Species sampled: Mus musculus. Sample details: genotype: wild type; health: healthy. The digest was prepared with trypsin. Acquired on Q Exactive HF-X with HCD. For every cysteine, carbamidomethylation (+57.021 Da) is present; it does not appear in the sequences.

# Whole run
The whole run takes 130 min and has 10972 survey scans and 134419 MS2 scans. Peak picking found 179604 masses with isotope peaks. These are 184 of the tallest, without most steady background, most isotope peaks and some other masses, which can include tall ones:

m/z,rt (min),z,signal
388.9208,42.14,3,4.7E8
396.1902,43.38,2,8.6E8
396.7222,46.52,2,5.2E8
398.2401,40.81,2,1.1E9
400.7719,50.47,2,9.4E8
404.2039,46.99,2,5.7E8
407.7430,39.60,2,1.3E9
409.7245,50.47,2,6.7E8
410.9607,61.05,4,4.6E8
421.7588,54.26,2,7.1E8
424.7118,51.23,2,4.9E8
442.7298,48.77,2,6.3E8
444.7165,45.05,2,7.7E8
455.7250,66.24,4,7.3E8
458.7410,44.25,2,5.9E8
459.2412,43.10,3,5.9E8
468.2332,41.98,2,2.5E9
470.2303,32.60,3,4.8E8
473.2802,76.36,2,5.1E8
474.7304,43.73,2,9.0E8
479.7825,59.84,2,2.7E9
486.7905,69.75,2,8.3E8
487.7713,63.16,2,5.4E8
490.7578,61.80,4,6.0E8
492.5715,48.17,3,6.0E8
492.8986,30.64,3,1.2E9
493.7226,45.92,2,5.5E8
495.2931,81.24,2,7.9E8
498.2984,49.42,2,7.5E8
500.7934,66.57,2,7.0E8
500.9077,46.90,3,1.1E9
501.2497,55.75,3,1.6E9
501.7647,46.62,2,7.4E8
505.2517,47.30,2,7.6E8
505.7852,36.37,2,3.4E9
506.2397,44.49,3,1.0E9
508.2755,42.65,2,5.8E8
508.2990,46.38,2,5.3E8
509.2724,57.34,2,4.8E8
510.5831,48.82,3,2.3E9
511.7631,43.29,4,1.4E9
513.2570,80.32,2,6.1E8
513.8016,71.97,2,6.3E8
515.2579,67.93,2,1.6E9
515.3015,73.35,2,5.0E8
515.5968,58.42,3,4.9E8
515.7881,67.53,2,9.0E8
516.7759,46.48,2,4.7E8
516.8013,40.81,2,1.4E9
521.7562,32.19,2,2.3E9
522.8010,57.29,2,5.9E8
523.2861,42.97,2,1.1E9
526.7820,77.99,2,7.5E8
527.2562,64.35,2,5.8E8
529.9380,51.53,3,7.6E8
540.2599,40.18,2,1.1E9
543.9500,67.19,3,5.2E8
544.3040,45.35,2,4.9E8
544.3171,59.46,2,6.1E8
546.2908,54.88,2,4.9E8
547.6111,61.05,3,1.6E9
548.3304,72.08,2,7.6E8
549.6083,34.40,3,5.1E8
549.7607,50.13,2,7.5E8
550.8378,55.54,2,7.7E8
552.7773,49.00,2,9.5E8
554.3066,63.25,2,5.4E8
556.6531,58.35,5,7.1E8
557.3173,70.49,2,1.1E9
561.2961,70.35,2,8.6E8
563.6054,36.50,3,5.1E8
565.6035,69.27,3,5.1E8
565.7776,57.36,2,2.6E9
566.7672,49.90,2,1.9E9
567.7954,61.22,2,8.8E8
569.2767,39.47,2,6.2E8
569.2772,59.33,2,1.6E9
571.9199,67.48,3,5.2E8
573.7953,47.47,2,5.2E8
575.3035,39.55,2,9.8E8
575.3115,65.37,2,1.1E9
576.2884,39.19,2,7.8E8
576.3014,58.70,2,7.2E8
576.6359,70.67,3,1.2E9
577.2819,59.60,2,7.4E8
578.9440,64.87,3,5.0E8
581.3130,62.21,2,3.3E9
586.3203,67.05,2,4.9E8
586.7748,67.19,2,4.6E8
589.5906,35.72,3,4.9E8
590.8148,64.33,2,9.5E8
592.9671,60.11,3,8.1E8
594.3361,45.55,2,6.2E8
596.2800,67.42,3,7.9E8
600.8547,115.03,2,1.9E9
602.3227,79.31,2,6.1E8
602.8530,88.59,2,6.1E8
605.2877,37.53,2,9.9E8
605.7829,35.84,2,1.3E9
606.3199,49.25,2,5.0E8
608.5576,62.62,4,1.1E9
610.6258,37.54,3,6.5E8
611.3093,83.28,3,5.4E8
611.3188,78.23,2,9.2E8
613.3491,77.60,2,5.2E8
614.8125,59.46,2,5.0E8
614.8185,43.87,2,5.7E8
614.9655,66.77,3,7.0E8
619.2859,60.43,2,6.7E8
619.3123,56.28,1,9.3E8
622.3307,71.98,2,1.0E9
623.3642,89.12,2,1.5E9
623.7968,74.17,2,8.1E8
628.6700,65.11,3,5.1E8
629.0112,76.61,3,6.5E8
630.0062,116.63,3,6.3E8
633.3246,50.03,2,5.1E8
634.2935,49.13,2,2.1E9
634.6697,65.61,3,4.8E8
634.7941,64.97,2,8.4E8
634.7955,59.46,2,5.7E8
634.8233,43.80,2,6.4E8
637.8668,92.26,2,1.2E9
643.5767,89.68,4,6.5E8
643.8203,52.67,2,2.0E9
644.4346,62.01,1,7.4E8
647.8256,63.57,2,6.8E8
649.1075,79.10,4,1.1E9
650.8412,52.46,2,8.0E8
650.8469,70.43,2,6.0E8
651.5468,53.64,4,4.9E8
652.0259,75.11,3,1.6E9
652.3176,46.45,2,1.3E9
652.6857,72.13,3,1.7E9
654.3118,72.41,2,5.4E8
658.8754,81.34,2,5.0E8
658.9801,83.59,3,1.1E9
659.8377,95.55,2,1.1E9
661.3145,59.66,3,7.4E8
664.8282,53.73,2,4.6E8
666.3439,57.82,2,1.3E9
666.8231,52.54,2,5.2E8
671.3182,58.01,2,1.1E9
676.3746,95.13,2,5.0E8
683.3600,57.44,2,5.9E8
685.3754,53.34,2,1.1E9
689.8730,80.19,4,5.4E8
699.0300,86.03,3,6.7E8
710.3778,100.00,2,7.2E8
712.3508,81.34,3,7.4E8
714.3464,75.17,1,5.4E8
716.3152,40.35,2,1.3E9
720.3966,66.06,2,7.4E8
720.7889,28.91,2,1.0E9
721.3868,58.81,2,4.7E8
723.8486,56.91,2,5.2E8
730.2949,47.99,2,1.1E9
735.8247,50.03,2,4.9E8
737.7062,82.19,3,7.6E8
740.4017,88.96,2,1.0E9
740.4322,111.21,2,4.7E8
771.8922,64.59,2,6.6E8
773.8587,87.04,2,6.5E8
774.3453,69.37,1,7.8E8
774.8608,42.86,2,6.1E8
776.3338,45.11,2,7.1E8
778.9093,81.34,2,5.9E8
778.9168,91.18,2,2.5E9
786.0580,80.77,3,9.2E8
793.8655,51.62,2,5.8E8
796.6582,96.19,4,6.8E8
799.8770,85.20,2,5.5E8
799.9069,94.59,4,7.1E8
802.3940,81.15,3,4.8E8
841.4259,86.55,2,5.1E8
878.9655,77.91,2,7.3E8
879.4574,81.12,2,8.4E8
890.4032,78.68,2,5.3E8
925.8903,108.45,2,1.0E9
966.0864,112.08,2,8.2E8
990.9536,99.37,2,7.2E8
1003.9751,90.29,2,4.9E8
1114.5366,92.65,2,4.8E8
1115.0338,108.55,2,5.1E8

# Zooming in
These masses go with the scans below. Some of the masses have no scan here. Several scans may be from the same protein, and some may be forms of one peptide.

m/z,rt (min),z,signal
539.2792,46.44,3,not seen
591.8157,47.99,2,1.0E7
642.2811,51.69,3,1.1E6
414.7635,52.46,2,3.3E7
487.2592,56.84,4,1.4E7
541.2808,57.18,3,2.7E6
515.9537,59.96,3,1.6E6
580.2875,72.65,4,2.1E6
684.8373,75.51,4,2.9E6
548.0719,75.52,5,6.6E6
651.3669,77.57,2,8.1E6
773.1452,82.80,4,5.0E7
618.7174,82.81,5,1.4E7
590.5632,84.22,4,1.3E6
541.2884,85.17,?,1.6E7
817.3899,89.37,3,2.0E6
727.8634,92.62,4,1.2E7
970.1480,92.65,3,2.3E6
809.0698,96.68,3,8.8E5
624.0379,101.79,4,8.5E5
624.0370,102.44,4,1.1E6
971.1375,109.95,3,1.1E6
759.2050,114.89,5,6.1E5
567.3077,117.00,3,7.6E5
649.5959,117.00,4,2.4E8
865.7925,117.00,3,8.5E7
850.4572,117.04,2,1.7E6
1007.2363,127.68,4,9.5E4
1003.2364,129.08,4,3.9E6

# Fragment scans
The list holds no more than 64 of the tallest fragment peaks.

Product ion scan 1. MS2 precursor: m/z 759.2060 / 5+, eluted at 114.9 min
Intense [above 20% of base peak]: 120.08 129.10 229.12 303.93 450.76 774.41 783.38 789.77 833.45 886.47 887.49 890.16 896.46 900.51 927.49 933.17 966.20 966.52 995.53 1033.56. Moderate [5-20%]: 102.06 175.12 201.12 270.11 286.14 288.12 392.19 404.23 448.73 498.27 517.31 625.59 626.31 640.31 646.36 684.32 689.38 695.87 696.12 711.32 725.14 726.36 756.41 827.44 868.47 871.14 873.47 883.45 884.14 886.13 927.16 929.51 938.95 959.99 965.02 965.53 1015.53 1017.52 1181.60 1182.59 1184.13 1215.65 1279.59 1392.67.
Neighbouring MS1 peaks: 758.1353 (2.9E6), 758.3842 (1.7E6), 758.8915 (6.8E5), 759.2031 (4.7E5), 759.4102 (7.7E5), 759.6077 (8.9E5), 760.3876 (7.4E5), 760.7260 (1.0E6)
Peak annotations:
* 102.06 = Imm-E
* 120.08 = Imm-F
* 175.12 = y1
* 201.12 = int TV
* 229.12 = int VE
* 270.11 = int DGP
* 286.14 = int VEG
* 392.19 = b7²⁺
* 448.73 = b8²⁺
* 450.76 = y8²⁺
* 498.27 = b9²⁺
* 689.38 = y19³⁺
* 726.36 = b6
* 774.41 = b22³⁺
* 783.38 = b7
* 789.77 = y22³⁺
* 833.45 = y23³⁺
* 868.47 = a8
* 871.14 = y24³⁺
* 890.16 = y25³⁺
* 896.46 = b8
* 900.51 = y8
* 929.51 = y17²⁺
* 933.17 = y26³⁺
* 965.02 = y18²⁺
* 995.53 = b9
* 1015.53 = y9
* 1033.56 = y19²⁺
* 1181.60 = b11
* 1184.13 = y22²⁺
* 1215.65 = y11
Candidates:
#1 VIHDNFGIVEGLMTTVHAITATQKTVDGPSGKLWR: good, 90%

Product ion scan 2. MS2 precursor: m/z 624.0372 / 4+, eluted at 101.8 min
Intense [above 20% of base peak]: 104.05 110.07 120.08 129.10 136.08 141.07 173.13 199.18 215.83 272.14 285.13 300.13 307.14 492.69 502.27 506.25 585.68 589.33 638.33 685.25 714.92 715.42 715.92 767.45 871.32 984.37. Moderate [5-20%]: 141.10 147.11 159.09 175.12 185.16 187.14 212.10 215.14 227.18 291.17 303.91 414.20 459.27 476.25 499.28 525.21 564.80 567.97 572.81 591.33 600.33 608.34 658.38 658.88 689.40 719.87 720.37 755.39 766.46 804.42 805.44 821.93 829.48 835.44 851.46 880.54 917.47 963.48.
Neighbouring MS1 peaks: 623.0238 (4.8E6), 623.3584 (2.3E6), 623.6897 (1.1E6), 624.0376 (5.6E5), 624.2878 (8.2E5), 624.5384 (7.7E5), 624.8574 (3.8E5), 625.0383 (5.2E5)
Peak annotations:
* 104.05 = Imm-M
* 120.08 = Imm-F
* 129.10 = y1-H2O
* 136.08 = Imm-Y
* 147.11 = y1
* 159.09 = Imm-W
* 307.14 = y2
* 492.69 = y7²⁺
* 499.28 = b8²⁺
* 525.21 = y4
* 564.80 = b9²⁺
* 638.33 = b10²⁺
* 685.25 = y5
* 719.87 = b11²⁺
* 720.37 = b11²⁺ M+1
* 755.39 = b12²⁺
* 871.32 = y6
* 984.37 = y7
Candidates:
#1 REEKPLLMMFYAP(ox)WCSMCK: speculative, 35%
#2 REEKPLLMMFYAPWCSM(ox)CK: speculative, 35%
#3 REEKPLLMMFYAPW(ox)CSMCK: speculative, 25%

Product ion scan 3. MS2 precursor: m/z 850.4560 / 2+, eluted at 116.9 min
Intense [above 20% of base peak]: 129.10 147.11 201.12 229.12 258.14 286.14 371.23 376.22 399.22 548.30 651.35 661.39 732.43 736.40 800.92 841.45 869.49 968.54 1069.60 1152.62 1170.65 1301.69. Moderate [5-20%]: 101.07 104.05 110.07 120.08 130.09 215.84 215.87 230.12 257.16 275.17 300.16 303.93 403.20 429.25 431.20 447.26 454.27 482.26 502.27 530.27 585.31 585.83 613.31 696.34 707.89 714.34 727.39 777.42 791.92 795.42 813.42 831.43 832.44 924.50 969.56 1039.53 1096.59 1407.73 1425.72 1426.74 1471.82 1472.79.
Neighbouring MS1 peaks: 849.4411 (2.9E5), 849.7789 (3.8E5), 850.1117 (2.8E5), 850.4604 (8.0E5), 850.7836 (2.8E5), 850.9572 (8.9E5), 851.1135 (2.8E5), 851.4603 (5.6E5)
Peak annotations:
* 101.07 = Imm-Q
* 104.05 = Imm-M
* 110.07 = Imm-H
* 129.10 = y1-H2O
* 130.09 = y1-NH3
* 147.11 = y1
* 201.12 = a2
* 229.12 = b2
* 230.12 = int TQ
* 257.16 = y2-H2O
* 258.14 = a3
* 275.17 = y2
* 286.14 = b3
* 300.16 = int EGL
* 371.23 = a4
* 376.22 = y3
* 399.22 = b4
* 403.20 = int GLMT
* 429.25 = y4-H2O
* 431.20 = int EGLM
* 447.26 = y4
* 502.27 = a5
* 530.27 = b5
* 548.30 = y5
* 585.83 = y11²⁺
* 613.31 = b6-H2O
* 651.35 = y12²⁺
* 661.39 = y6
* 707.89 = y13²⁺
* 714.34 = b7-H2O
* 727.39 = y14-H2O²⁺
* 732.43 = y7
* 736.40 = y14²⁺
* 791.92 = y15-H2O²⁺
* 800.92 = y15²⁺
* 813.42 = b8-H2O
* 831.43 = b8
* 841.45 = precursor-H2O²⁺
* 869.49 = y8
* 1039.53 = b10
* 1069.60 = y10
* 1152.62 = b11
* 1170.65 = y11
* 1301.69 = y12
* 1407.73 = b14-H2O
Candidates:
#1 VEGLMTTVHAITATQK: firm, 99%

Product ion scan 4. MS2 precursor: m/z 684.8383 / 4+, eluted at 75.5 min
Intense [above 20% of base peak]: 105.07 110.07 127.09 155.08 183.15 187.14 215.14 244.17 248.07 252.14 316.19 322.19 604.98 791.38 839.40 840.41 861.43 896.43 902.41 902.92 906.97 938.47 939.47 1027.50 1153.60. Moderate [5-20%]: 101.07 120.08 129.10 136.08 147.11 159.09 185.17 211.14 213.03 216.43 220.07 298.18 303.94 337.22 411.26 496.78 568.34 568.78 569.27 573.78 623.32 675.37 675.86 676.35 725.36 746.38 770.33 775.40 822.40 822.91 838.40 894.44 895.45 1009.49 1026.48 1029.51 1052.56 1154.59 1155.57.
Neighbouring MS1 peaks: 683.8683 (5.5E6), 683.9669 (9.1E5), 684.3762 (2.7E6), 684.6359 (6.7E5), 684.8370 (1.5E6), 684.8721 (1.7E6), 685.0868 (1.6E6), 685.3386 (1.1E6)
Peak annotations:
* 110.07 = Imm-H
* 120.08 = Imm-F
* 127.09 = a2
* 155.08 = b2
* 159.09 = Imm-W
* 252.14 = b3
* 322.19 = y2
* 573.78 = y9²⁺
* 604.98 = y16³⁺
* 623.32 = y10²⁺
* 676.35 = y5-H2O
* 791.38 = y20³⁺
* 861.43 = y22³⁺
* 906.97 = y16²⁺
* 1009.49 = y8
Candidates:
#1 GPPLWEEDPGAKDVVHIDSEKDFR: good, 90%

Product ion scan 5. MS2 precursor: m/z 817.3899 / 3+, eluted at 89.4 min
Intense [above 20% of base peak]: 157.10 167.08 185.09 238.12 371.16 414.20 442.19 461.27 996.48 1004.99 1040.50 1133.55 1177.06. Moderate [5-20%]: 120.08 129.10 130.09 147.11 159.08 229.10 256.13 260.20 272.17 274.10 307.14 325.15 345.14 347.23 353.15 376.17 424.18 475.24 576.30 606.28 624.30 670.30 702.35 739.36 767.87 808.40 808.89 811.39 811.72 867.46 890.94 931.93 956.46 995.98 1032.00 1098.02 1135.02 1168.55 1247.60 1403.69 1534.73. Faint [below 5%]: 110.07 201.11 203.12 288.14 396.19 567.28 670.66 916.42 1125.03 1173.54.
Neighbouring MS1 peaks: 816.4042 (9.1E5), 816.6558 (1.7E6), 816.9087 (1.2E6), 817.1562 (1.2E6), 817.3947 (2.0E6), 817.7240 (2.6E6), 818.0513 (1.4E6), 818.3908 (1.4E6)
Peak annotations:
* 110.07 = Imm-H
* 120.08 = Imm-F
* 129.10 = y1-H2O
* 130.09 = y1-NH3
* 147.11 = y1
* 157.10 = a2
* 159.08 = int SA
* 167.08 = b2-H2O
* 185.09 = b2
* 201.11 = int PM-CO
* 229.10 = int PM
* 238.12 = b3-H2O
* 256.13 = b3
* 260.20 = y2
* 274.10 = int SAD
* 288.14 = int VMG
* 345.14 = int SADA
* 347.23 = y3
* 353.15 = b4-H2O
* 371.16 = b4
* 376.17 = int PMF
* 414.20 = a5
* 424.18 = b5-H2O
* 442.19 = b5
* 461.27 = y4
* 475.24 = int PMFV
* 567.28 = y9²⁺
* 576.30 = y5
* 606.28 = int PMFVM
* 624.30 = y10²⁺
* 702.35 = y12²⁺
* 739.36 = y6
* 767.87 = y13²⁺
* 808.40 = y14-H2O²⁺
* 808.89 = y14-NH3²⁺
* 811.39 = precursor-H2O³⁺
* 811.72 = precursor-NH3³⁺
* 867.46 = y7
* 890.94 = y15²⁺
* 916.42 = b9
* 956.46 = y16²⁺
* 995.98 = y17-H2O²⁺
* 1004.99 = y17²⁺
* 1032.00 = y18-NH3²⁺
* 1040.50 = y18²⁺
* 1098.02 = y19²⁺
* 1125.03 = y20-NH3²⁺
* 1168.55 = y21-NH3²⁺
* 1177.06 = y21²⁺
* 1247.60 = y10
* 1403.69 = y12
* 1534.73 = y13
Candidates:
#1 PSADAPMFVMGVNHEKYDNSLK: firm, 99%

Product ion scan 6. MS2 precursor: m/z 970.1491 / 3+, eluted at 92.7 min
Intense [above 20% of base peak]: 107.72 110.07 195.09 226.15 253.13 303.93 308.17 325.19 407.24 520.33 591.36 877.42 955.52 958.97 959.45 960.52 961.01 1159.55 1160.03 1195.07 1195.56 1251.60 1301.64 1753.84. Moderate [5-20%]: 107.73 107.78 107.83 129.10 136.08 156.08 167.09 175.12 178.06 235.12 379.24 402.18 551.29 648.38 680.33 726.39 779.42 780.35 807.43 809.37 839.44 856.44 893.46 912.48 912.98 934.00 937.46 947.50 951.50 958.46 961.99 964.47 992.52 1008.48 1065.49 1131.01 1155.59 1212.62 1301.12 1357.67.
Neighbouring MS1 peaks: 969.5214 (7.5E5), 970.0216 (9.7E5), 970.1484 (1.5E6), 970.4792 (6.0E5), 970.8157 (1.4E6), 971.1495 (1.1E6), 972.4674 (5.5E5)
Peak annotations:
* 110.07 = Imm-H
* 136.08 = Imm-Y
* 167.09 = a2
* 175.12 = y1
* 195.09 = b2
* 308.17 = b3
* 379.24 = a4
* 402.18 = int GMNV
* 407.24 = b4
* 520.33 = b5
* 551.29 = y4
* 591.36 = b6
* 648.38 = b7
* 680.33 = y5
* 779.42 = b8
* 809.37 = y6
* 877.42 = y14²⁺
* 893.46 = b9
* 937.46 = y7
* 964.47 = precursor-NH3³⁺
* 992.52 = b10
* 1008.48 = y16²⁺
* 1065.49 = y17²⁺
* 1131.01 = y18²⁺
* 1155.59 = b11
* 1159.55 = y19²⁺
* 1195.07 = y20²⁺
* 1251.60 = y21²⁺
* 1301.12 = y22²⁺
* 1357.67 = y23²⁺
* 1753.84 = y14
Candidates:
#1 GHIVLAGMNVYPSEFENIKEEYNVR: firm, 99%

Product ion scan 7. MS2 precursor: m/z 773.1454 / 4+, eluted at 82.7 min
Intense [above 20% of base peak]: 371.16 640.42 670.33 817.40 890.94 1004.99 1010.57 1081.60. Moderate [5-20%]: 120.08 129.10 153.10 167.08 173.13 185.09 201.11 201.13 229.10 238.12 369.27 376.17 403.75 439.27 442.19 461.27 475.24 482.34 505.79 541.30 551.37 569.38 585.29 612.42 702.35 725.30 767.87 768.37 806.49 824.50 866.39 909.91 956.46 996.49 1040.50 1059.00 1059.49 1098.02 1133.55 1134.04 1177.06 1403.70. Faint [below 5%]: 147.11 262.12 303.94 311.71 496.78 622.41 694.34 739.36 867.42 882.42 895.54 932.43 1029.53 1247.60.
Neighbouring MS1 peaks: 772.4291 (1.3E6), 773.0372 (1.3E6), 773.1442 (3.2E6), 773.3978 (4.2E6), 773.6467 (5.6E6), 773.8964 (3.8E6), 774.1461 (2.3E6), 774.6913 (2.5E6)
Compared with scan 5, this peptide measures about 639.40 Da heavier. Shared peaks include that scan's y12²⁺, y13²⁺, y15²⁺, y16²⁺, y17²⁺, y18²⁺, y19²⁺ and y21²⁺. Moved by the same mass: that scan's b2 to 824.50 (b8 here), b3 to 895.54 (b9 here), b4 to 1010.57 (b10 here), b5 to 1081.60 (b11 here).
Peak annotations:
* 120.08 = Imm-F
* 129.10 = y1-H2O
* 147.11 = y1
* 167.08 = int PS-H2O
* 173.13 = int IS-CO
* 185.09 = int PS
* 201.11 = int PM-CO
* 201.13 = int IS
* 229.10 = int PM
* 311.71 = b6-H2O²⁺
* 369.27 = b3
* 371.16 = int PSAD
* 376.17 = int PMF
* 403.75 = b8-H2O²⁺
* 439.27 = b9-H2O²⁺
* 442.19 = int PSADA
* 461.27 = y4
* 475.24 = int PMFV
* 482.34 = b4
* 496.78 = b10-H2O²⁺
* 505.79 = b10²⁺
* 541.30 = b11²⁺
* 551.37 = b5-H2O
* 569.38 = b5
* 612.42 = a6
* 622.41 = b6-H2O
* 640.42 = b6
* 670.33 = y17³⁺
* 702.35 = y12²⁺
* 739.36 = y6
* 767.87 = y13²⁺
* 768.37 = y13²⁺ M+1
* 806.49 = b8-H2O
* 817.40 = y14²⁺
* 824.50 = b8
* 882.42 = y15-NH3²⁺
* 890.94 = y15²⁺
* 895.54 = b9
* 956.46 = y16²⁺
* 1004.99 = y17²⁺
* 1010.57 = b10
* 1040.50 = y18²⁺
* 1081.60 = b11
* 1098.02 = y19²⁺
* 1133.55 = y9
* 1177.06 = y21²⁺
* 1247.60 = y10
* 1403.70 = y12
Candidates:
#1 RVIISAPSADAPMFVMGVNHEKYDNSLK: firm, 99%

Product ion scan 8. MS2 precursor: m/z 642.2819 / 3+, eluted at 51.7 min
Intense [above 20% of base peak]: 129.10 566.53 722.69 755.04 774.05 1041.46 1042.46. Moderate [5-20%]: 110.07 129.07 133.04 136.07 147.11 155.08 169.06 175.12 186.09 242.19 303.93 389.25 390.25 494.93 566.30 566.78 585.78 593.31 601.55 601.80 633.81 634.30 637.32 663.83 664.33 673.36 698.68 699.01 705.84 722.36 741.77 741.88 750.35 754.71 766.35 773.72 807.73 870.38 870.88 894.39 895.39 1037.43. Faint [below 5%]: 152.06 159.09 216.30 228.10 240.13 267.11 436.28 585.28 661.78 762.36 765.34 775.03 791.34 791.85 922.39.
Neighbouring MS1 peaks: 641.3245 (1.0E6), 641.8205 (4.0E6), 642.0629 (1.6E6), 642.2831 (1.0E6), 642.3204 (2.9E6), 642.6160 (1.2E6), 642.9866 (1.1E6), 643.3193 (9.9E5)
Peak annotations:
* 129.10 = y1-H2O
* 133.04 = Imm-C(cam)
* 147.11 = y1
* 159.09 = Imm-W
* 169.06 = b2-NH3
* 186.09 = b2
* 390.25 = y3
* 661.78 = y11²⁺
* 762.36 = y7
* 791.34 = y13²⁺
* 870.38 = y15²⁺
* 870.88 = y15²⁺ M+1
* 922.39 = y8
* 1037.43 = y9
Candidates:
#1 GQGTVCWVDCGDAESRK: good, 90%
Further peaks fit a co-eluting peptide: LKFEMTEQEK [z=2] - b2 242.19, b3 389.25, y5 634.30, y6 765.34, y8 1041.46

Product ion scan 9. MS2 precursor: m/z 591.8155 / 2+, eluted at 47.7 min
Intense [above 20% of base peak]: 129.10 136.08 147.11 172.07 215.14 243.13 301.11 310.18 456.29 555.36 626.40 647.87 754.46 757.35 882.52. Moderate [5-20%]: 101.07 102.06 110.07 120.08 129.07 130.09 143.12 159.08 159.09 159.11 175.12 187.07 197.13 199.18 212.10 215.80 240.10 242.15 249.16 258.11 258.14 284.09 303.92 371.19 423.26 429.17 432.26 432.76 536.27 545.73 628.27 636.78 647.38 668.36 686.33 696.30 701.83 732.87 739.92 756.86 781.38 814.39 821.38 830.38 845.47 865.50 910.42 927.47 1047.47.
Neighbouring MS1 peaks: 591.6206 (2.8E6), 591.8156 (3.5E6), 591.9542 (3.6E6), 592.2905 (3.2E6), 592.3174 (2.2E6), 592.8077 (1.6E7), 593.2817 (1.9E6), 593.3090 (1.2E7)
Peak annotations:
* 101.07 = Imm-Q
* 102.06 = Imm-E
* 172.07 = b2
* 175.12 = y1
* 284.09 = b3-NH3
* 301.11 = b3
* 429.17 = b4
* 456.29 = y4
* 555.36 = y5
* 626.40 = y6
* 628.27 = b6
* 754.46 = y7
* 882.52 = y8
Candidates:
#1 NGEQQAVPALR: firm, 99%

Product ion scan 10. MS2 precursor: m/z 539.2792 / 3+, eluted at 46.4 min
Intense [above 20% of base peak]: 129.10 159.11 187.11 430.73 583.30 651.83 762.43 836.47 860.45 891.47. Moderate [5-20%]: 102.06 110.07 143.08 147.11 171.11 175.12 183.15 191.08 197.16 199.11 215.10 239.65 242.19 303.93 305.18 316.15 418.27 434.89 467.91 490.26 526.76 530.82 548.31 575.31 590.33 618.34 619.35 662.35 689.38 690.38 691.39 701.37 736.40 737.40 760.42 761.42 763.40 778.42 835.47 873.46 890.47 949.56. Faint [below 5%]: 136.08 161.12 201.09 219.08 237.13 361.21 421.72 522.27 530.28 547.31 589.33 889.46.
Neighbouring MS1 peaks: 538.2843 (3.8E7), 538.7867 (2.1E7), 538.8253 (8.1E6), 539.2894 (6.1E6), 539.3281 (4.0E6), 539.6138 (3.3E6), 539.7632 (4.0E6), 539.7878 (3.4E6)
Peak annotations:
* 102.06 = Imm-E
* 110.07 = Imm-H
* 175.12 = y1
* 187.11 = a2
* 215.10 = b2
* 239.65 = y3²⁺
* 361.21 = y5²⁺
* 434.89 = y10³⁺
* 467.91 = y11³⁺
* 526.76 = y8²⁺
* 583.30 = y9²⁺
* 651.83 = y10²⁺
* 701.37 = y11²⁺
Candidates:
#1 DVVHIDSEKDFRR: firm, 99%
Further peaks fit a co-eluting peptide: SVEAAAELSAK [z=2] - y1 147.11, y3 305.18, b3 316.15, y4 418.27, y5 547.31, y6 618.34, y7 689.38, y8 760.42, y9 889.46

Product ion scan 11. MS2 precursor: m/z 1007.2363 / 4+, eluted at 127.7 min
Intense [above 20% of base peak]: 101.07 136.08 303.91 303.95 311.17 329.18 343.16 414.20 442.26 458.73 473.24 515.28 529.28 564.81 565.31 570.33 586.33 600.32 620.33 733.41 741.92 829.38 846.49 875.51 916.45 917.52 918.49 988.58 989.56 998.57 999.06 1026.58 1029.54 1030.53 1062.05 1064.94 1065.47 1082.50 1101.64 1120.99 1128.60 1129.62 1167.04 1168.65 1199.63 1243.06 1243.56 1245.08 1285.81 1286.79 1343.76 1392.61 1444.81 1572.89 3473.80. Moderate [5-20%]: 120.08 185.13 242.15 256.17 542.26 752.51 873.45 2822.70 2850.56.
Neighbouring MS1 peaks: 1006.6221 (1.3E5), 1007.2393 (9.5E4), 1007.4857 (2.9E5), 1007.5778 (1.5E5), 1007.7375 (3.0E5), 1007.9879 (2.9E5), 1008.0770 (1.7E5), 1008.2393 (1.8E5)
Peak annotations:
* 101.07 = Imm-Q
* 120.08 = Imm-F
* 136.08 = Imm-Y
* 256.17 = b3
* 343.16 = int IND
* 414.20 = int AIND
* 458.73 = b9²⁺
* 473.24 = int DPFI
* 515.28 = b10²⁺
* 529.28 = y5
* 564.81 = b11²⁺
* 565.31 = b11²⁺ M+1
* 600.32 = b12²⁺
* 916.45 = b9
* 1029.54 = b10
* 1065.47 = y9-NH3
* 1082.50 = y9
* 1120.99 = y18²⁺
* 1128.60 = b11
* 1199.63 = b12
* 1243.06 = y20²⁺
* 1243.56 = y20²⁺ M+1
* 1392.61 = y11
Candidates:
#1 AAICSGKVEIVAINDPFIDLNYMVYM(ox)FQYDSTHGK: tentative, 50%
#2 AAICSGKVEIVAINDPFIDLNYM(ox)VYMFQYDSTHGK: tentative, 40%

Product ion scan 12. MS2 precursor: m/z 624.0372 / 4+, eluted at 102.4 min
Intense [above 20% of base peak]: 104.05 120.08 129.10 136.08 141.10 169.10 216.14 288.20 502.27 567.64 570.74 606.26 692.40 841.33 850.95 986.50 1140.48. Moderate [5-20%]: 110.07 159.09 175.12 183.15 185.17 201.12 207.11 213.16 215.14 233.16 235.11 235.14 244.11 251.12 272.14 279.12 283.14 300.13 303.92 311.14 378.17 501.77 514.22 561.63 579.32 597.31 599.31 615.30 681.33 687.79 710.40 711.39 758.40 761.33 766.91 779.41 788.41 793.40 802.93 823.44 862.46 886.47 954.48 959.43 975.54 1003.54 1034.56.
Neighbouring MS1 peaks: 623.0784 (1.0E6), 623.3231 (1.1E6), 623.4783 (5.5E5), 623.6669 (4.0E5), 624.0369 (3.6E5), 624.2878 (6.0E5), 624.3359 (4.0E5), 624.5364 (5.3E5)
Peak annotations:
* 104.05 = Imm-M
* 120.08 = Imm-F
* 136.08 = Imm-Y
* 159.09 = Imm-W
* 175.12 = y1
* 570.74 = y8²⁺
* 579.32 = b5-H2O
* 606.26 = y9²⁺
* 687.79 = y10²⁺
* 692.40 = b6-H2O
* 710.40 = b6
* 761.33 = y11²⁺
* 823.44 = b7-H2O
* 954.48 = b8-H2O
* 1140.48 = y8
Candidates:
#1 EEKPLLMMFYAPWCSM(ox)CKR: good, 85%

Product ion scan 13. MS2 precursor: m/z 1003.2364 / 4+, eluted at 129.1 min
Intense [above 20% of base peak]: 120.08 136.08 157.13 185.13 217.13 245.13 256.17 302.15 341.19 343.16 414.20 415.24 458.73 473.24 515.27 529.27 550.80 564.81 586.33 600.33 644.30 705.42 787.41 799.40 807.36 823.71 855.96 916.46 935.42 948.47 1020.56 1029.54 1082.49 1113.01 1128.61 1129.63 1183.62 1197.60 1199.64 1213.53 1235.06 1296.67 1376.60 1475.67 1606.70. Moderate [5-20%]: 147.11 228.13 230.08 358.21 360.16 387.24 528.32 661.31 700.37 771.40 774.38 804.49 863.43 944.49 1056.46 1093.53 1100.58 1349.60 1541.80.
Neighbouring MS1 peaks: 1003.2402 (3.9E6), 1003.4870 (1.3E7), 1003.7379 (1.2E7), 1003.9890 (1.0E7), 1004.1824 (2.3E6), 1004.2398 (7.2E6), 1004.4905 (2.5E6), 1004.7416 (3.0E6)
Peak annotations:
* 120.08 = Imm-F
* 136.08 = Imm-Y
* 147.11 = y1
* 157.13 = int AI-CO
* 185.13 = int AI
* 217.13 = int PF-CO
* 228.13 = int IN
* 230.08 = int ND
* 245.13 = int PF
* 256.17 = b3
* 341.19 = y3
* 343.16 = int IND
* 358.21 = int PFI
* 360.16 = int DPF
* 414.20 = int AIND
* 458.73 = b9²⁺
* 473.24 = int DPFI
* 515.27 = b10²⁺
* 529.27 = y5
* 564.81 = b11²⁺
* 586.33 = int PFIDL
* 600.33 = b12²⁺
* 644.30 = y6
* 700.37 = int PFIDLN
* 771.40 = b15²⁺
* 787.41 = b8
* 807.36 = y7
* 823.71 = y20³⁺
* 916.46 = b9
* 935.42 = y8
* 1029.54 = b10
* 1056.46 = y17²⁺
* 1082.49 = y9
* 1113.01 = y18²⁺
* 1128.61 = b11
* 1199.64 = b12
* 1213.53 = y10
* 1235.06 = y20²⁺
* 1349.60 = y22²⁺
* 1376.60 = y11
* 1475.67 = y12
* 1541.80 = b15
* 1606.70 = y13
Candidates:
#1 AAICSGKVEIVAINDPFIDLNYMVYMFQYDSTHGK: firm, 99%
Further peaks fit a co-eluting peptide: VNSEQEHFLIVPFGLLYSEVTASSLVK [z=3] - y7 705.42, y10 1020.56, y11 1183.62, b10 1197.60

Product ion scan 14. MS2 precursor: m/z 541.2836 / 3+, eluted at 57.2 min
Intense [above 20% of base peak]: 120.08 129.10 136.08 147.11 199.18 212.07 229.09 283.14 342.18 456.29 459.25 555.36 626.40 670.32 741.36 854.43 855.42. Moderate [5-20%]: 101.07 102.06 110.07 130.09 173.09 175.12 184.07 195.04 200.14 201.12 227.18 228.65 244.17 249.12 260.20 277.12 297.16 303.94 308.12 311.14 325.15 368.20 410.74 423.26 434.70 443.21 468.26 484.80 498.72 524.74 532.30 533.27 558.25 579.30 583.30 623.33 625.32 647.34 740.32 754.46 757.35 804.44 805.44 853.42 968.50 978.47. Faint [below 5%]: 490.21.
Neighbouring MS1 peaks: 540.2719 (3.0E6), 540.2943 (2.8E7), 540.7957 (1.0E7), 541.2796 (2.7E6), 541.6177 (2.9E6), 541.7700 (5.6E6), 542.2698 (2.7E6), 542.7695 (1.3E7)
Compared with scan 9, this peptide measures about 439.21 Da heavier. Recurring here: scan 9's y1, y4, y5, y6 and y7. Shifted by that mass: that scan's b3 to 740.32 (b6 here).
Peak annotations:
* 101.07 = Imm-Q
* 102.06 = Imm-E
* 120.08 = Imm-F
* 136.08 = Imm-Y
* 175.12 = y1
* 228.65 = y4²⁺
* 283.14 = a2
* 311.14 = b2
* 434.70 = b7²⁺
* 456.29 = y4
* 490.21 = b8-NH3²⁺
* 498.72 = b8²⁺
* 555.36 = y5
* 583.30 = y11-H2O²⁺
* 626.40 = y6
* 740.32 = b6
* 754.46 = y7
Candidates:
#1 YFKN(deam)GEQQAVPALR: good, 90%

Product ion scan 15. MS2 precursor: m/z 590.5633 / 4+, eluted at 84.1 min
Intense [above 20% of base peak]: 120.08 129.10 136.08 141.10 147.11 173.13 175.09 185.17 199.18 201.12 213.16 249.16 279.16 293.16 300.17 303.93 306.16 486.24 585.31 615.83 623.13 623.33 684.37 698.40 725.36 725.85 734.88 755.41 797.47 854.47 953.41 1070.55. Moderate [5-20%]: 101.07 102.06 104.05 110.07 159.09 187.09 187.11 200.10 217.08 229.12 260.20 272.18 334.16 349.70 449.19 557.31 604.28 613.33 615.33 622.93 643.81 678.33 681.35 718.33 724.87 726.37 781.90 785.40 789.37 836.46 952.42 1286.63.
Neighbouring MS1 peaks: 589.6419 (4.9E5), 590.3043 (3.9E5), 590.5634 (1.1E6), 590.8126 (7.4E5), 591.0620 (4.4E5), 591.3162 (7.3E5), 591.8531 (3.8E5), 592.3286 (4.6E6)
Peak annotations:
* 102.06 = Imm-E
* 110.07 = Imm-H
* 129.10 = y1-H2O
* 136.08 = Imm-Y
* 147.11 = y1
* 260.20 = y2
* 293.16 = b5²⁺
* 349.70 = b6²⁺
* 486.24 = b4
* 557.31 = a5
* 585.31 = b5
* 613.33 = y5
* 643.81 = y12²⁺
* 684.37 = y6
* 698.40 = b6
* 755.41 = y7
* 781.90 = y14²⁺
* 797.47 = b7
* 836.46 = y8-H2O
* 854.47 = y8
* 1070.55 = y10
* 1286.63 = y12
Candidates:
#1 TRNNVLVLYSESEVAAESHLK: firm, 99%

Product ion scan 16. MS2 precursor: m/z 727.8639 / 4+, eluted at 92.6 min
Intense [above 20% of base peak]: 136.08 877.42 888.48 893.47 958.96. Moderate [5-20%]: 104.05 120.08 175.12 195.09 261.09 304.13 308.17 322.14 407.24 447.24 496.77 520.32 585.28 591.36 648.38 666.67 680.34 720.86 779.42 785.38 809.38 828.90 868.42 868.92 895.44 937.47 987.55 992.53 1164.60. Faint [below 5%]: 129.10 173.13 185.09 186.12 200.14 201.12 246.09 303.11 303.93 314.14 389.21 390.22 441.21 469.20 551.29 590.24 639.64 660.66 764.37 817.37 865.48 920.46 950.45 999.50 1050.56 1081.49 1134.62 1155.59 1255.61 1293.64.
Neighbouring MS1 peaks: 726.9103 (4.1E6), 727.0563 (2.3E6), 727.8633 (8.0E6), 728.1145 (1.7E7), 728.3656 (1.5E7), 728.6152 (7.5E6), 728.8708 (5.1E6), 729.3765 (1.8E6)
Same neutral mass as scan 6, in a different charge state and at about the same time. The peaks in common include scan 6's b10, b11, y1, y4, y5, y6, y7 and y14²⁺.
Peak annotations:
* 104.05 = Imm-M
* 120.08 = Imm-F
* 136.08 = Imm-Y
* 175.12 = y1
* 185.09 = int PS
* 195.09 = b2
* 246.09 = int MN
* 303.11 = int GMN
* 308.17 = b3
* 314.14 = int PSE
* 390.22 = b8²⁺
* 407.24 = b4
* 447.24 = b9²⁺
* 496.77 = b10²⁺
* 520.32 = b5
* 551.29 = y4
* 585.28 = y14³⁺
* 590.24 = int PSEFE
* 591.36 = b6
* 639.64 = y15³⁺
* 648.38 = b7
* 680.34 = y5
* 720.86 = y11²⁺
* 779.42 = b8
* 785.38 = y12²⁺
* 809.38 = y6
* 828.90 = y13²⁺
* 865.48 = a9
* 868.42 = y14-H2O²⁺
* 868.92 = y14-NH3²⁺
* 877.42 = y14²⁺
* 893.47 = b9
* 937.47 = y7
* 950.45 = y15-NH3²⁺
* 958.96 = y15²⁺
* 992.53 = b10
* 1050.56 = y8
* 1155.59 = b11
* 1164.60 = y9
* 1293.64 = y10
Candidates:
#1 GHIVLAGMNVYPSEFENIKEEYNVR: firm, 99%

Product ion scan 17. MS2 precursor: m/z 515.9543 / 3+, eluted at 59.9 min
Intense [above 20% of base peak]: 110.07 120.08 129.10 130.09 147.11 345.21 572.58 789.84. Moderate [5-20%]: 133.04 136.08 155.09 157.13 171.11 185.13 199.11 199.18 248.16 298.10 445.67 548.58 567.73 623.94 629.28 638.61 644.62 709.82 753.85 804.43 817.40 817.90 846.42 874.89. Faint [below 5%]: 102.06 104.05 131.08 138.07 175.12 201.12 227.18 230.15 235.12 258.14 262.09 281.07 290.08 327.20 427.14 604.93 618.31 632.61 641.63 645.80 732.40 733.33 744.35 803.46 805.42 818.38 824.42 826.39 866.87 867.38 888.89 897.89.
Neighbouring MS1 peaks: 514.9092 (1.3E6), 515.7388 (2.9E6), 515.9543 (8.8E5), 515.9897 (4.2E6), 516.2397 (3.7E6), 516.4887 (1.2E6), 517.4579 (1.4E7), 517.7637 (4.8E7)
Peak annotations:
* 110.07 = Imm-H
* 120.08 = Imm-F
* 129.10 = y1-H2O
* 130.09 = y1-NH3
* 147.11 = y1
* 824.42 = y8
Candidates:
#1 KVIPHFTATADAFK: tentative, 60%

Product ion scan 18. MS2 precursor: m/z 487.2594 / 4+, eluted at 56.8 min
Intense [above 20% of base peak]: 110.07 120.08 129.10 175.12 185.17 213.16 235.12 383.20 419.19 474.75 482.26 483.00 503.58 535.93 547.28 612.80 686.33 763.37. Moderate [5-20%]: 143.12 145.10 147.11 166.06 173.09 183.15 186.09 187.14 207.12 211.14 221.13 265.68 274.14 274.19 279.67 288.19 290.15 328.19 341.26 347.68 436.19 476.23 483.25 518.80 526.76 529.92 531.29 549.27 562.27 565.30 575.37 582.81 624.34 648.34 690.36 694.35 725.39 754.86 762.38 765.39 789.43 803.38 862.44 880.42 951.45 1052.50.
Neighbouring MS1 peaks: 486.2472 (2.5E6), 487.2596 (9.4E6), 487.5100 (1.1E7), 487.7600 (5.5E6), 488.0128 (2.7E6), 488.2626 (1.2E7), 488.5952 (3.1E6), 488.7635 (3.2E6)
Peak annotations:
* 110.07 = Imm-H
* 120.08 = Imm-F
* 145.10 = int TA-CO
* 173.09 = int TA
* 175.12 = y1
* 185.17 = int VI-CO
* 207.12 = int PH-CO
* 211.14 = b2-NH3
* 213.16 = int VI
* 235.12 = int PH
* 274.14 = y4²⁺
* 279.67 = b5-NH3²⁺
* 288.19 = b5²⁺
* 290.15 = y2
* 341.26 = b3
* 347.68 = y5²⁺
* 383.20 = y6²⁺
* 419.19 = y3
* 476.23 = y8²⁺
* 483.00 = precursor-NH3⁴⁺
* 483.25 = precursor-NH3⁴⁺ M+1
* 503.58 = y13³⁺
* 526.76 = y9²⁺
* 535.93 = y14³⁺
* 547.28 = y4
* 562.27 = y10²⁺
* 575.37 = b5
* 582.81 = b11-NH3²⁺
* 612.80 = y11²⁺
* 686.33 = y12²⁺
* 694.35 = y5
* 754.86 = y13²⁺
* 765.39 = y6
* 803.38 = y14²⁺
* 880.42 = y7
* 951.45 = y8
* 1052.50 = y9
Candidates:
#1 KVIPHFTATADAFKEDR: firm, 99%

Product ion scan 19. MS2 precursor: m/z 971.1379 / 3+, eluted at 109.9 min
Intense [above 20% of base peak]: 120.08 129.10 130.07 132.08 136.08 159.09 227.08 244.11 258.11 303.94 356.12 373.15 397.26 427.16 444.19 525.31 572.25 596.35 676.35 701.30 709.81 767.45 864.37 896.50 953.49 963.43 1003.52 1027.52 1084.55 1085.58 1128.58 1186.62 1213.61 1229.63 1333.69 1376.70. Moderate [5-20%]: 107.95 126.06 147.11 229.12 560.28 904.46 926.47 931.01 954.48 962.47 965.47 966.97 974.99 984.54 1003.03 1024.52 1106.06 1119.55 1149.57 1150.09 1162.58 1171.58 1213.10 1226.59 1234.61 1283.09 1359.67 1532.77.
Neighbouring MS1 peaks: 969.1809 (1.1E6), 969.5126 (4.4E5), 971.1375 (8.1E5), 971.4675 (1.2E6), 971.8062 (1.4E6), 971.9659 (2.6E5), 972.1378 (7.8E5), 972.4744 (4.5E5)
Peak annotations:
* 120.08 = Imm-F
* 129.10 = y1-H2O
* 136.08 = Imm-Y
* 147.11 = y1
* 159.09 = Imm-W
* 229.12 = int VE
* 244.11 = b2
* 258.11 = int GEA
* 373.15 = b3
* 397.26 = y3
* 444.19 = b4
* 525.31 = y5
* 572.25 = b6
* 596.35 = y6
* 701.30 = b7
* 767.45 = y7
* 896.50 = y8
* 963.43 = b9
* 965.47 = precursor-NH3³⁺
* 974.99 = y18²⁺
* 1024.52 = y19²⁺
* 1027.52 = y9
* 1106.06 = y20²⁺
* 1128.58 = y10
* 1229.63 = y11
* 1234.61 = y23²⁺
* 1359.67 = y12-NH3
* 1376.70 = y12
* 1532.77 = y14
Candidates:
#1 WGEAGAEYVVESTGVFTTMEK(carb)AGAHLK: good, 90%

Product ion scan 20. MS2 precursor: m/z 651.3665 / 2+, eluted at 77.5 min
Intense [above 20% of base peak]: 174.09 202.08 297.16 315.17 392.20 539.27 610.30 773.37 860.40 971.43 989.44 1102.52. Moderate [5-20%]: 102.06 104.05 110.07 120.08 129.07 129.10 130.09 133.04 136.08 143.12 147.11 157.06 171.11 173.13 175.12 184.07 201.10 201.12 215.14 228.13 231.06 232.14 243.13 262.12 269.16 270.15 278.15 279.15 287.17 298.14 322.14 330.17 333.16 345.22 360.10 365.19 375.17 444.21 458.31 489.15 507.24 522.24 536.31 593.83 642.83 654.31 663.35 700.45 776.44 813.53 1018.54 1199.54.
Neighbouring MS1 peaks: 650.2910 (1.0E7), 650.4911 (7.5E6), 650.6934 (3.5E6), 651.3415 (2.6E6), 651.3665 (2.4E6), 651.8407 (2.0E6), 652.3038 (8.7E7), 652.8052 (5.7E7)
Peak annotations:
* 104.05 = Imm-M
* 129.10 = y1-H2O
* 130.09 = y1-NH3
* 143.12 = a2
* 147.11 = y1
* 171.11 = b2
* 278.15 = y2
* 365.19 = y3
* 663.35 = y6
* 776.44 = y7
* 1018.54 = y9
Candidates:
#1 VALNQIGQISMK: good, 90%
Further peaks fit a co-eluting peptide: NSLESYAFNMK [z=2] - b2 202.08, b3 315.17, y3 392.20, b4 444.21, y4 539.27, y5 610.30, y6 773.37, y7 860.40, y8 989.44, y9 1102.52

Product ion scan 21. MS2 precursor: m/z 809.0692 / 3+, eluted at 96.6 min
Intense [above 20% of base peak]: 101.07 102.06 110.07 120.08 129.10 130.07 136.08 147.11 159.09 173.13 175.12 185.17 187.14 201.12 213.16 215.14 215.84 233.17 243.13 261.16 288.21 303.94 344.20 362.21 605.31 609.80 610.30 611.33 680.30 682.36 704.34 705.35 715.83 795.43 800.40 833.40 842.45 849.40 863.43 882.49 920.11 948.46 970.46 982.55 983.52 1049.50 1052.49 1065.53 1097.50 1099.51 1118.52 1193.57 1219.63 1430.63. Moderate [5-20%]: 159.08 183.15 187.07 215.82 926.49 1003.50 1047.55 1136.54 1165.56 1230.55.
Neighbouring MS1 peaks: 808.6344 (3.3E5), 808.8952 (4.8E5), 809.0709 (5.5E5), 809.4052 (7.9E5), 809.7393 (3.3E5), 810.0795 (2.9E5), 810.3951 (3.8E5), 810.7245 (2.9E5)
Peak annotations: nothing assigned
Candidates: not identified

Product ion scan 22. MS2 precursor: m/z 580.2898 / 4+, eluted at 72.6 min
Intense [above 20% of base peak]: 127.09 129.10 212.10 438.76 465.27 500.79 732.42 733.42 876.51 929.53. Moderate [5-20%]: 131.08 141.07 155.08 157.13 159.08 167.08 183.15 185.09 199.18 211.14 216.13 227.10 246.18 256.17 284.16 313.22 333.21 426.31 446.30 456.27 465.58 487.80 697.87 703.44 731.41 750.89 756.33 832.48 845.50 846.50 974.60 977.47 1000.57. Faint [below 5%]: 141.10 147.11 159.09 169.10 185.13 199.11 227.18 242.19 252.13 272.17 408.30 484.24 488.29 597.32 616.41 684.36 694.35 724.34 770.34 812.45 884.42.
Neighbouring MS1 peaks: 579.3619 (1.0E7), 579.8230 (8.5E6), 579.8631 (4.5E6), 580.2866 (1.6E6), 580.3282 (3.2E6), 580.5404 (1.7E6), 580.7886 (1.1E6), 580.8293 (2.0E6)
Relative to scan 4, the neutral mass is about 418.19 Da lighter. Shared peaks include scan 4's b2 and b3. Shifted by that mass, divided by the ion's charge: that scan's y16²⁺ to 697.87 (y13²⁺ here), y16³⁺ to 465.58 (y13³⁺ here).
Peak annotations:
* 127.09 = a2
* 129.10 = y1-H2O
* 147.11 = y1
* 155.08 = b2
* 159.09 = Imm-W
* 252.13 = b3
* 465.58 = y13³⁺
* 697.87 = y13²⁺
* 884.42 = y16²⁺
* 977.47 = y17²⁺
Candidates:
#1 GPPLWEEDPGAKDVVHIDSEK: good, 90%
Further peaks fit a co-eluting peptide: ASAPESGLLSKV [z=2] - b2 159.08, y2 246.18, y3 333.21, y4 446.30, y6 616.41, y7 703.44, y8 832.48, y9 929.53, y10 1000.57

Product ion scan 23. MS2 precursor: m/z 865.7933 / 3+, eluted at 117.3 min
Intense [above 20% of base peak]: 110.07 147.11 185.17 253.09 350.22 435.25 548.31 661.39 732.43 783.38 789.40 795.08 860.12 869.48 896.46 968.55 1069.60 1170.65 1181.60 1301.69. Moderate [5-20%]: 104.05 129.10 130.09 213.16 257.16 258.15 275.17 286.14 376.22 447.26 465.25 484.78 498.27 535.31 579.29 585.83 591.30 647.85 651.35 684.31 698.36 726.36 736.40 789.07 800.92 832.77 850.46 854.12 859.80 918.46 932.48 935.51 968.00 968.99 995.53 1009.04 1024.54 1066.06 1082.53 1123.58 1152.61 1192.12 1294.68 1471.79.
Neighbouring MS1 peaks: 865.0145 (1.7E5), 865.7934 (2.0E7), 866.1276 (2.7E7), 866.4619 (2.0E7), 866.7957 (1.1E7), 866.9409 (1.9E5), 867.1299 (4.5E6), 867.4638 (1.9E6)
Compared with scan 3, this peptide measures about 895.46 Da heavier. Recurring here: that scan's y8, y10, y11, y11²⁺, y12, y12²⁺, y14²⁺ and y15²⁺. Moved by the same mass: scan 3's b3 to 1181.60 (b11 here), b4 to 1294.68 (b12 here).
Peak annotations:
* 104.05 = Imm-M
* 110.07 = Imm-H
* 129.10 = y1-H2O
* 130.09 = y1-NH3
* 147.11 = y1
* 185.17 = a2
* 213.16 = b2
* 253.09 = int HD
* 257.16 = y2-H2O
* 258.15 = y2-NH3
* 275.17 = y2
* 286.14 = int VEG
* 350.22 = b3
* 376.22 = y3
* 435.25 = y8²⁺
* 447.26 = y4
* 465.25 = b4
* 484.78 = y9²⁺
* 498.27 = b9²⁺
* 535.31 = y10²⁺
* 548.31 = y5
* 579.29 = b5
* 585.83 = y11²⁺
* 591.30 = b11²⁺
* 647.85 = b12²⁺
* 651.35 = y12²⁺
* 661.39 = y6
* 726.36 = b6
* 732.43 = y7
* 736.40 = y14²⁺
* 783.38 = b7
* 795.08 = y22³⁺
* 800.92 = y15²⁺
* 832.77 = y23³⁺
* 850.46 = y16²⁺
* 860.12 = precursor-NH3³⁺
* 869.48 = y8
* 896.46 = b8
* 932.48 = b17²⁺
* 935.51 = y18²⁺
* 968.00 = b18²⁺
* 968.55 = y9
* 995.53 = b9
* 1009.04 = y19²⁺
* 1024.54 = b19²⁺
* 1066.06 = y20²⁺
* 1069.60 = y10
* 1123.58 = y21²⁺
* 1170.65 = y11
* 1181.60 = b11
* 1192.12 = y22²⁺
* 1294.68 = b12
* 1301.69 = y12
* 1471.79 = y14
Candidates:
#1 VIHDNFGIVEGLMTTVHAITATQK: firm, 99%

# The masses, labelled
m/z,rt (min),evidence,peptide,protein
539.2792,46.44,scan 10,DVVHIDSEKDFRR,Pdia5
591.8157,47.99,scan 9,NGEQQAVPALR,Pdia5
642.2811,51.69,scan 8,GQGTVCWVDCGDAESRK,Pdia5
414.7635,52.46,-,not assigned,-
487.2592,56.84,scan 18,KVIPHFTATADAFKEDR,Pdia5
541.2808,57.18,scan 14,YFKN(deam)GEQQAVPALR,Pdia5
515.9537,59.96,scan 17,KVIPHFTATADAFK (uncertain),"Pdia5, if the peptide is right"
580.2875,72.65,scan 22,GPPLWEEDPGAKDVVHIDSEK,Pdia5
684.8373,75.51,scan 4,GPPLWEEDPGAKDVVHIDSEKDFR,Pdia5
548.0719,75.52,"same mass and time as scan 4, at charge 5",GPPLWEEDPGAKDVVHIDSEKDFR,Pdia5
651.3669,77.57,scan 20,VALNQIGQISMK,Mrrf
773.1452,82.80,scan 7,RVIISAPSADAPMFVMGVNHEKYDNSLK,Gapdh
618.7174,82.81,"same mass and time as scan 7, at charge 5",RVIISAPSADAPMFVMGVNHEKYDNSLK,Gapdh
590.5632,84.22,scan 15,TRNNVLVLYSESEVAAESHLK,Pdia5
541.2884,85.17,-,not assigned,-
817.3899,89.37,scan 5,PSADAPMFVMGVNHEKYDNSLK,Gapdh
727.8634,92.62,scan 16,GHIVLAGMNVYPSEFENIKEEYNVR,Pdia5
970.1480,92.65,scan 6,GHIVLAGMNVYPSEFENIKEEYNVR,Pdia5
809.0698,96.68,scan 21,not assigned,-
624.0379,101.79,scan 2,REEKPLLMMFYAP(ox)WCSMCK (site uncertain),Pdia5
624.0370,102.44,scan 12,EEKPLLMMFYAPWCSM(ox)CKR,Pdia5
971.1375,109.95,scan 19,WGEAGAEYVVESTGVFTTMEK(carb)AGAHLK,Gapdh
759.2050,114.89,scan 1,VIHDNFGIVEGLMTTVHAITATQKTVDGPSGKLWR,Gapdh
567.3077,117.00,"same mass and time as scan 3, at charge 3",VEGLMTTVHAITATQK,Gapdh
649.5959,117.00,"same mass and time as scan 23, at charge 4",VIHDNFGIVEGLMTTVHAITATQK,Gapdh
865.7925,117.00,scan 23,VIHDNFGIVEGLMTTVHAITATQK,Gapdh
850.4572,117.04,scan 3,VEGLMTTVHAITATQK,Gapdh
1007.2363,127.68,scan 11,AAICSGKVEIVAINDPFIDLNYMVYM(ox)FQYDSTHGK (site uncertain),Gapdh
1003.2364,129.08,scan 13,AAICSGKVEIVAINDPFIDLNYMVYMFQYDSTHGK,Gapdh

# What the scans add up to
- Scans 1, 3, 5, 7, 11, 13, 19 and 23: 7 peptides of Glyceraldehyde-3-phosphate dehydrogenase (Gapdh, P16858). These scans cover residues 19-53, 85-111, 116-143 and 161-195 of its 333 residues.
- Scans 2, 4, 6, 8, 9, 10, 12, 14, 15, 16, 18 and 22: 11 peptides of Protein disulfide-isomerase A5 (Pdia5, Q921X9). These scans cover residues 43-63, 74-90, 138-162, 166-185, 199-223, 355-368 and 429-445 of its 517 residues. Scan 17 may belong here too.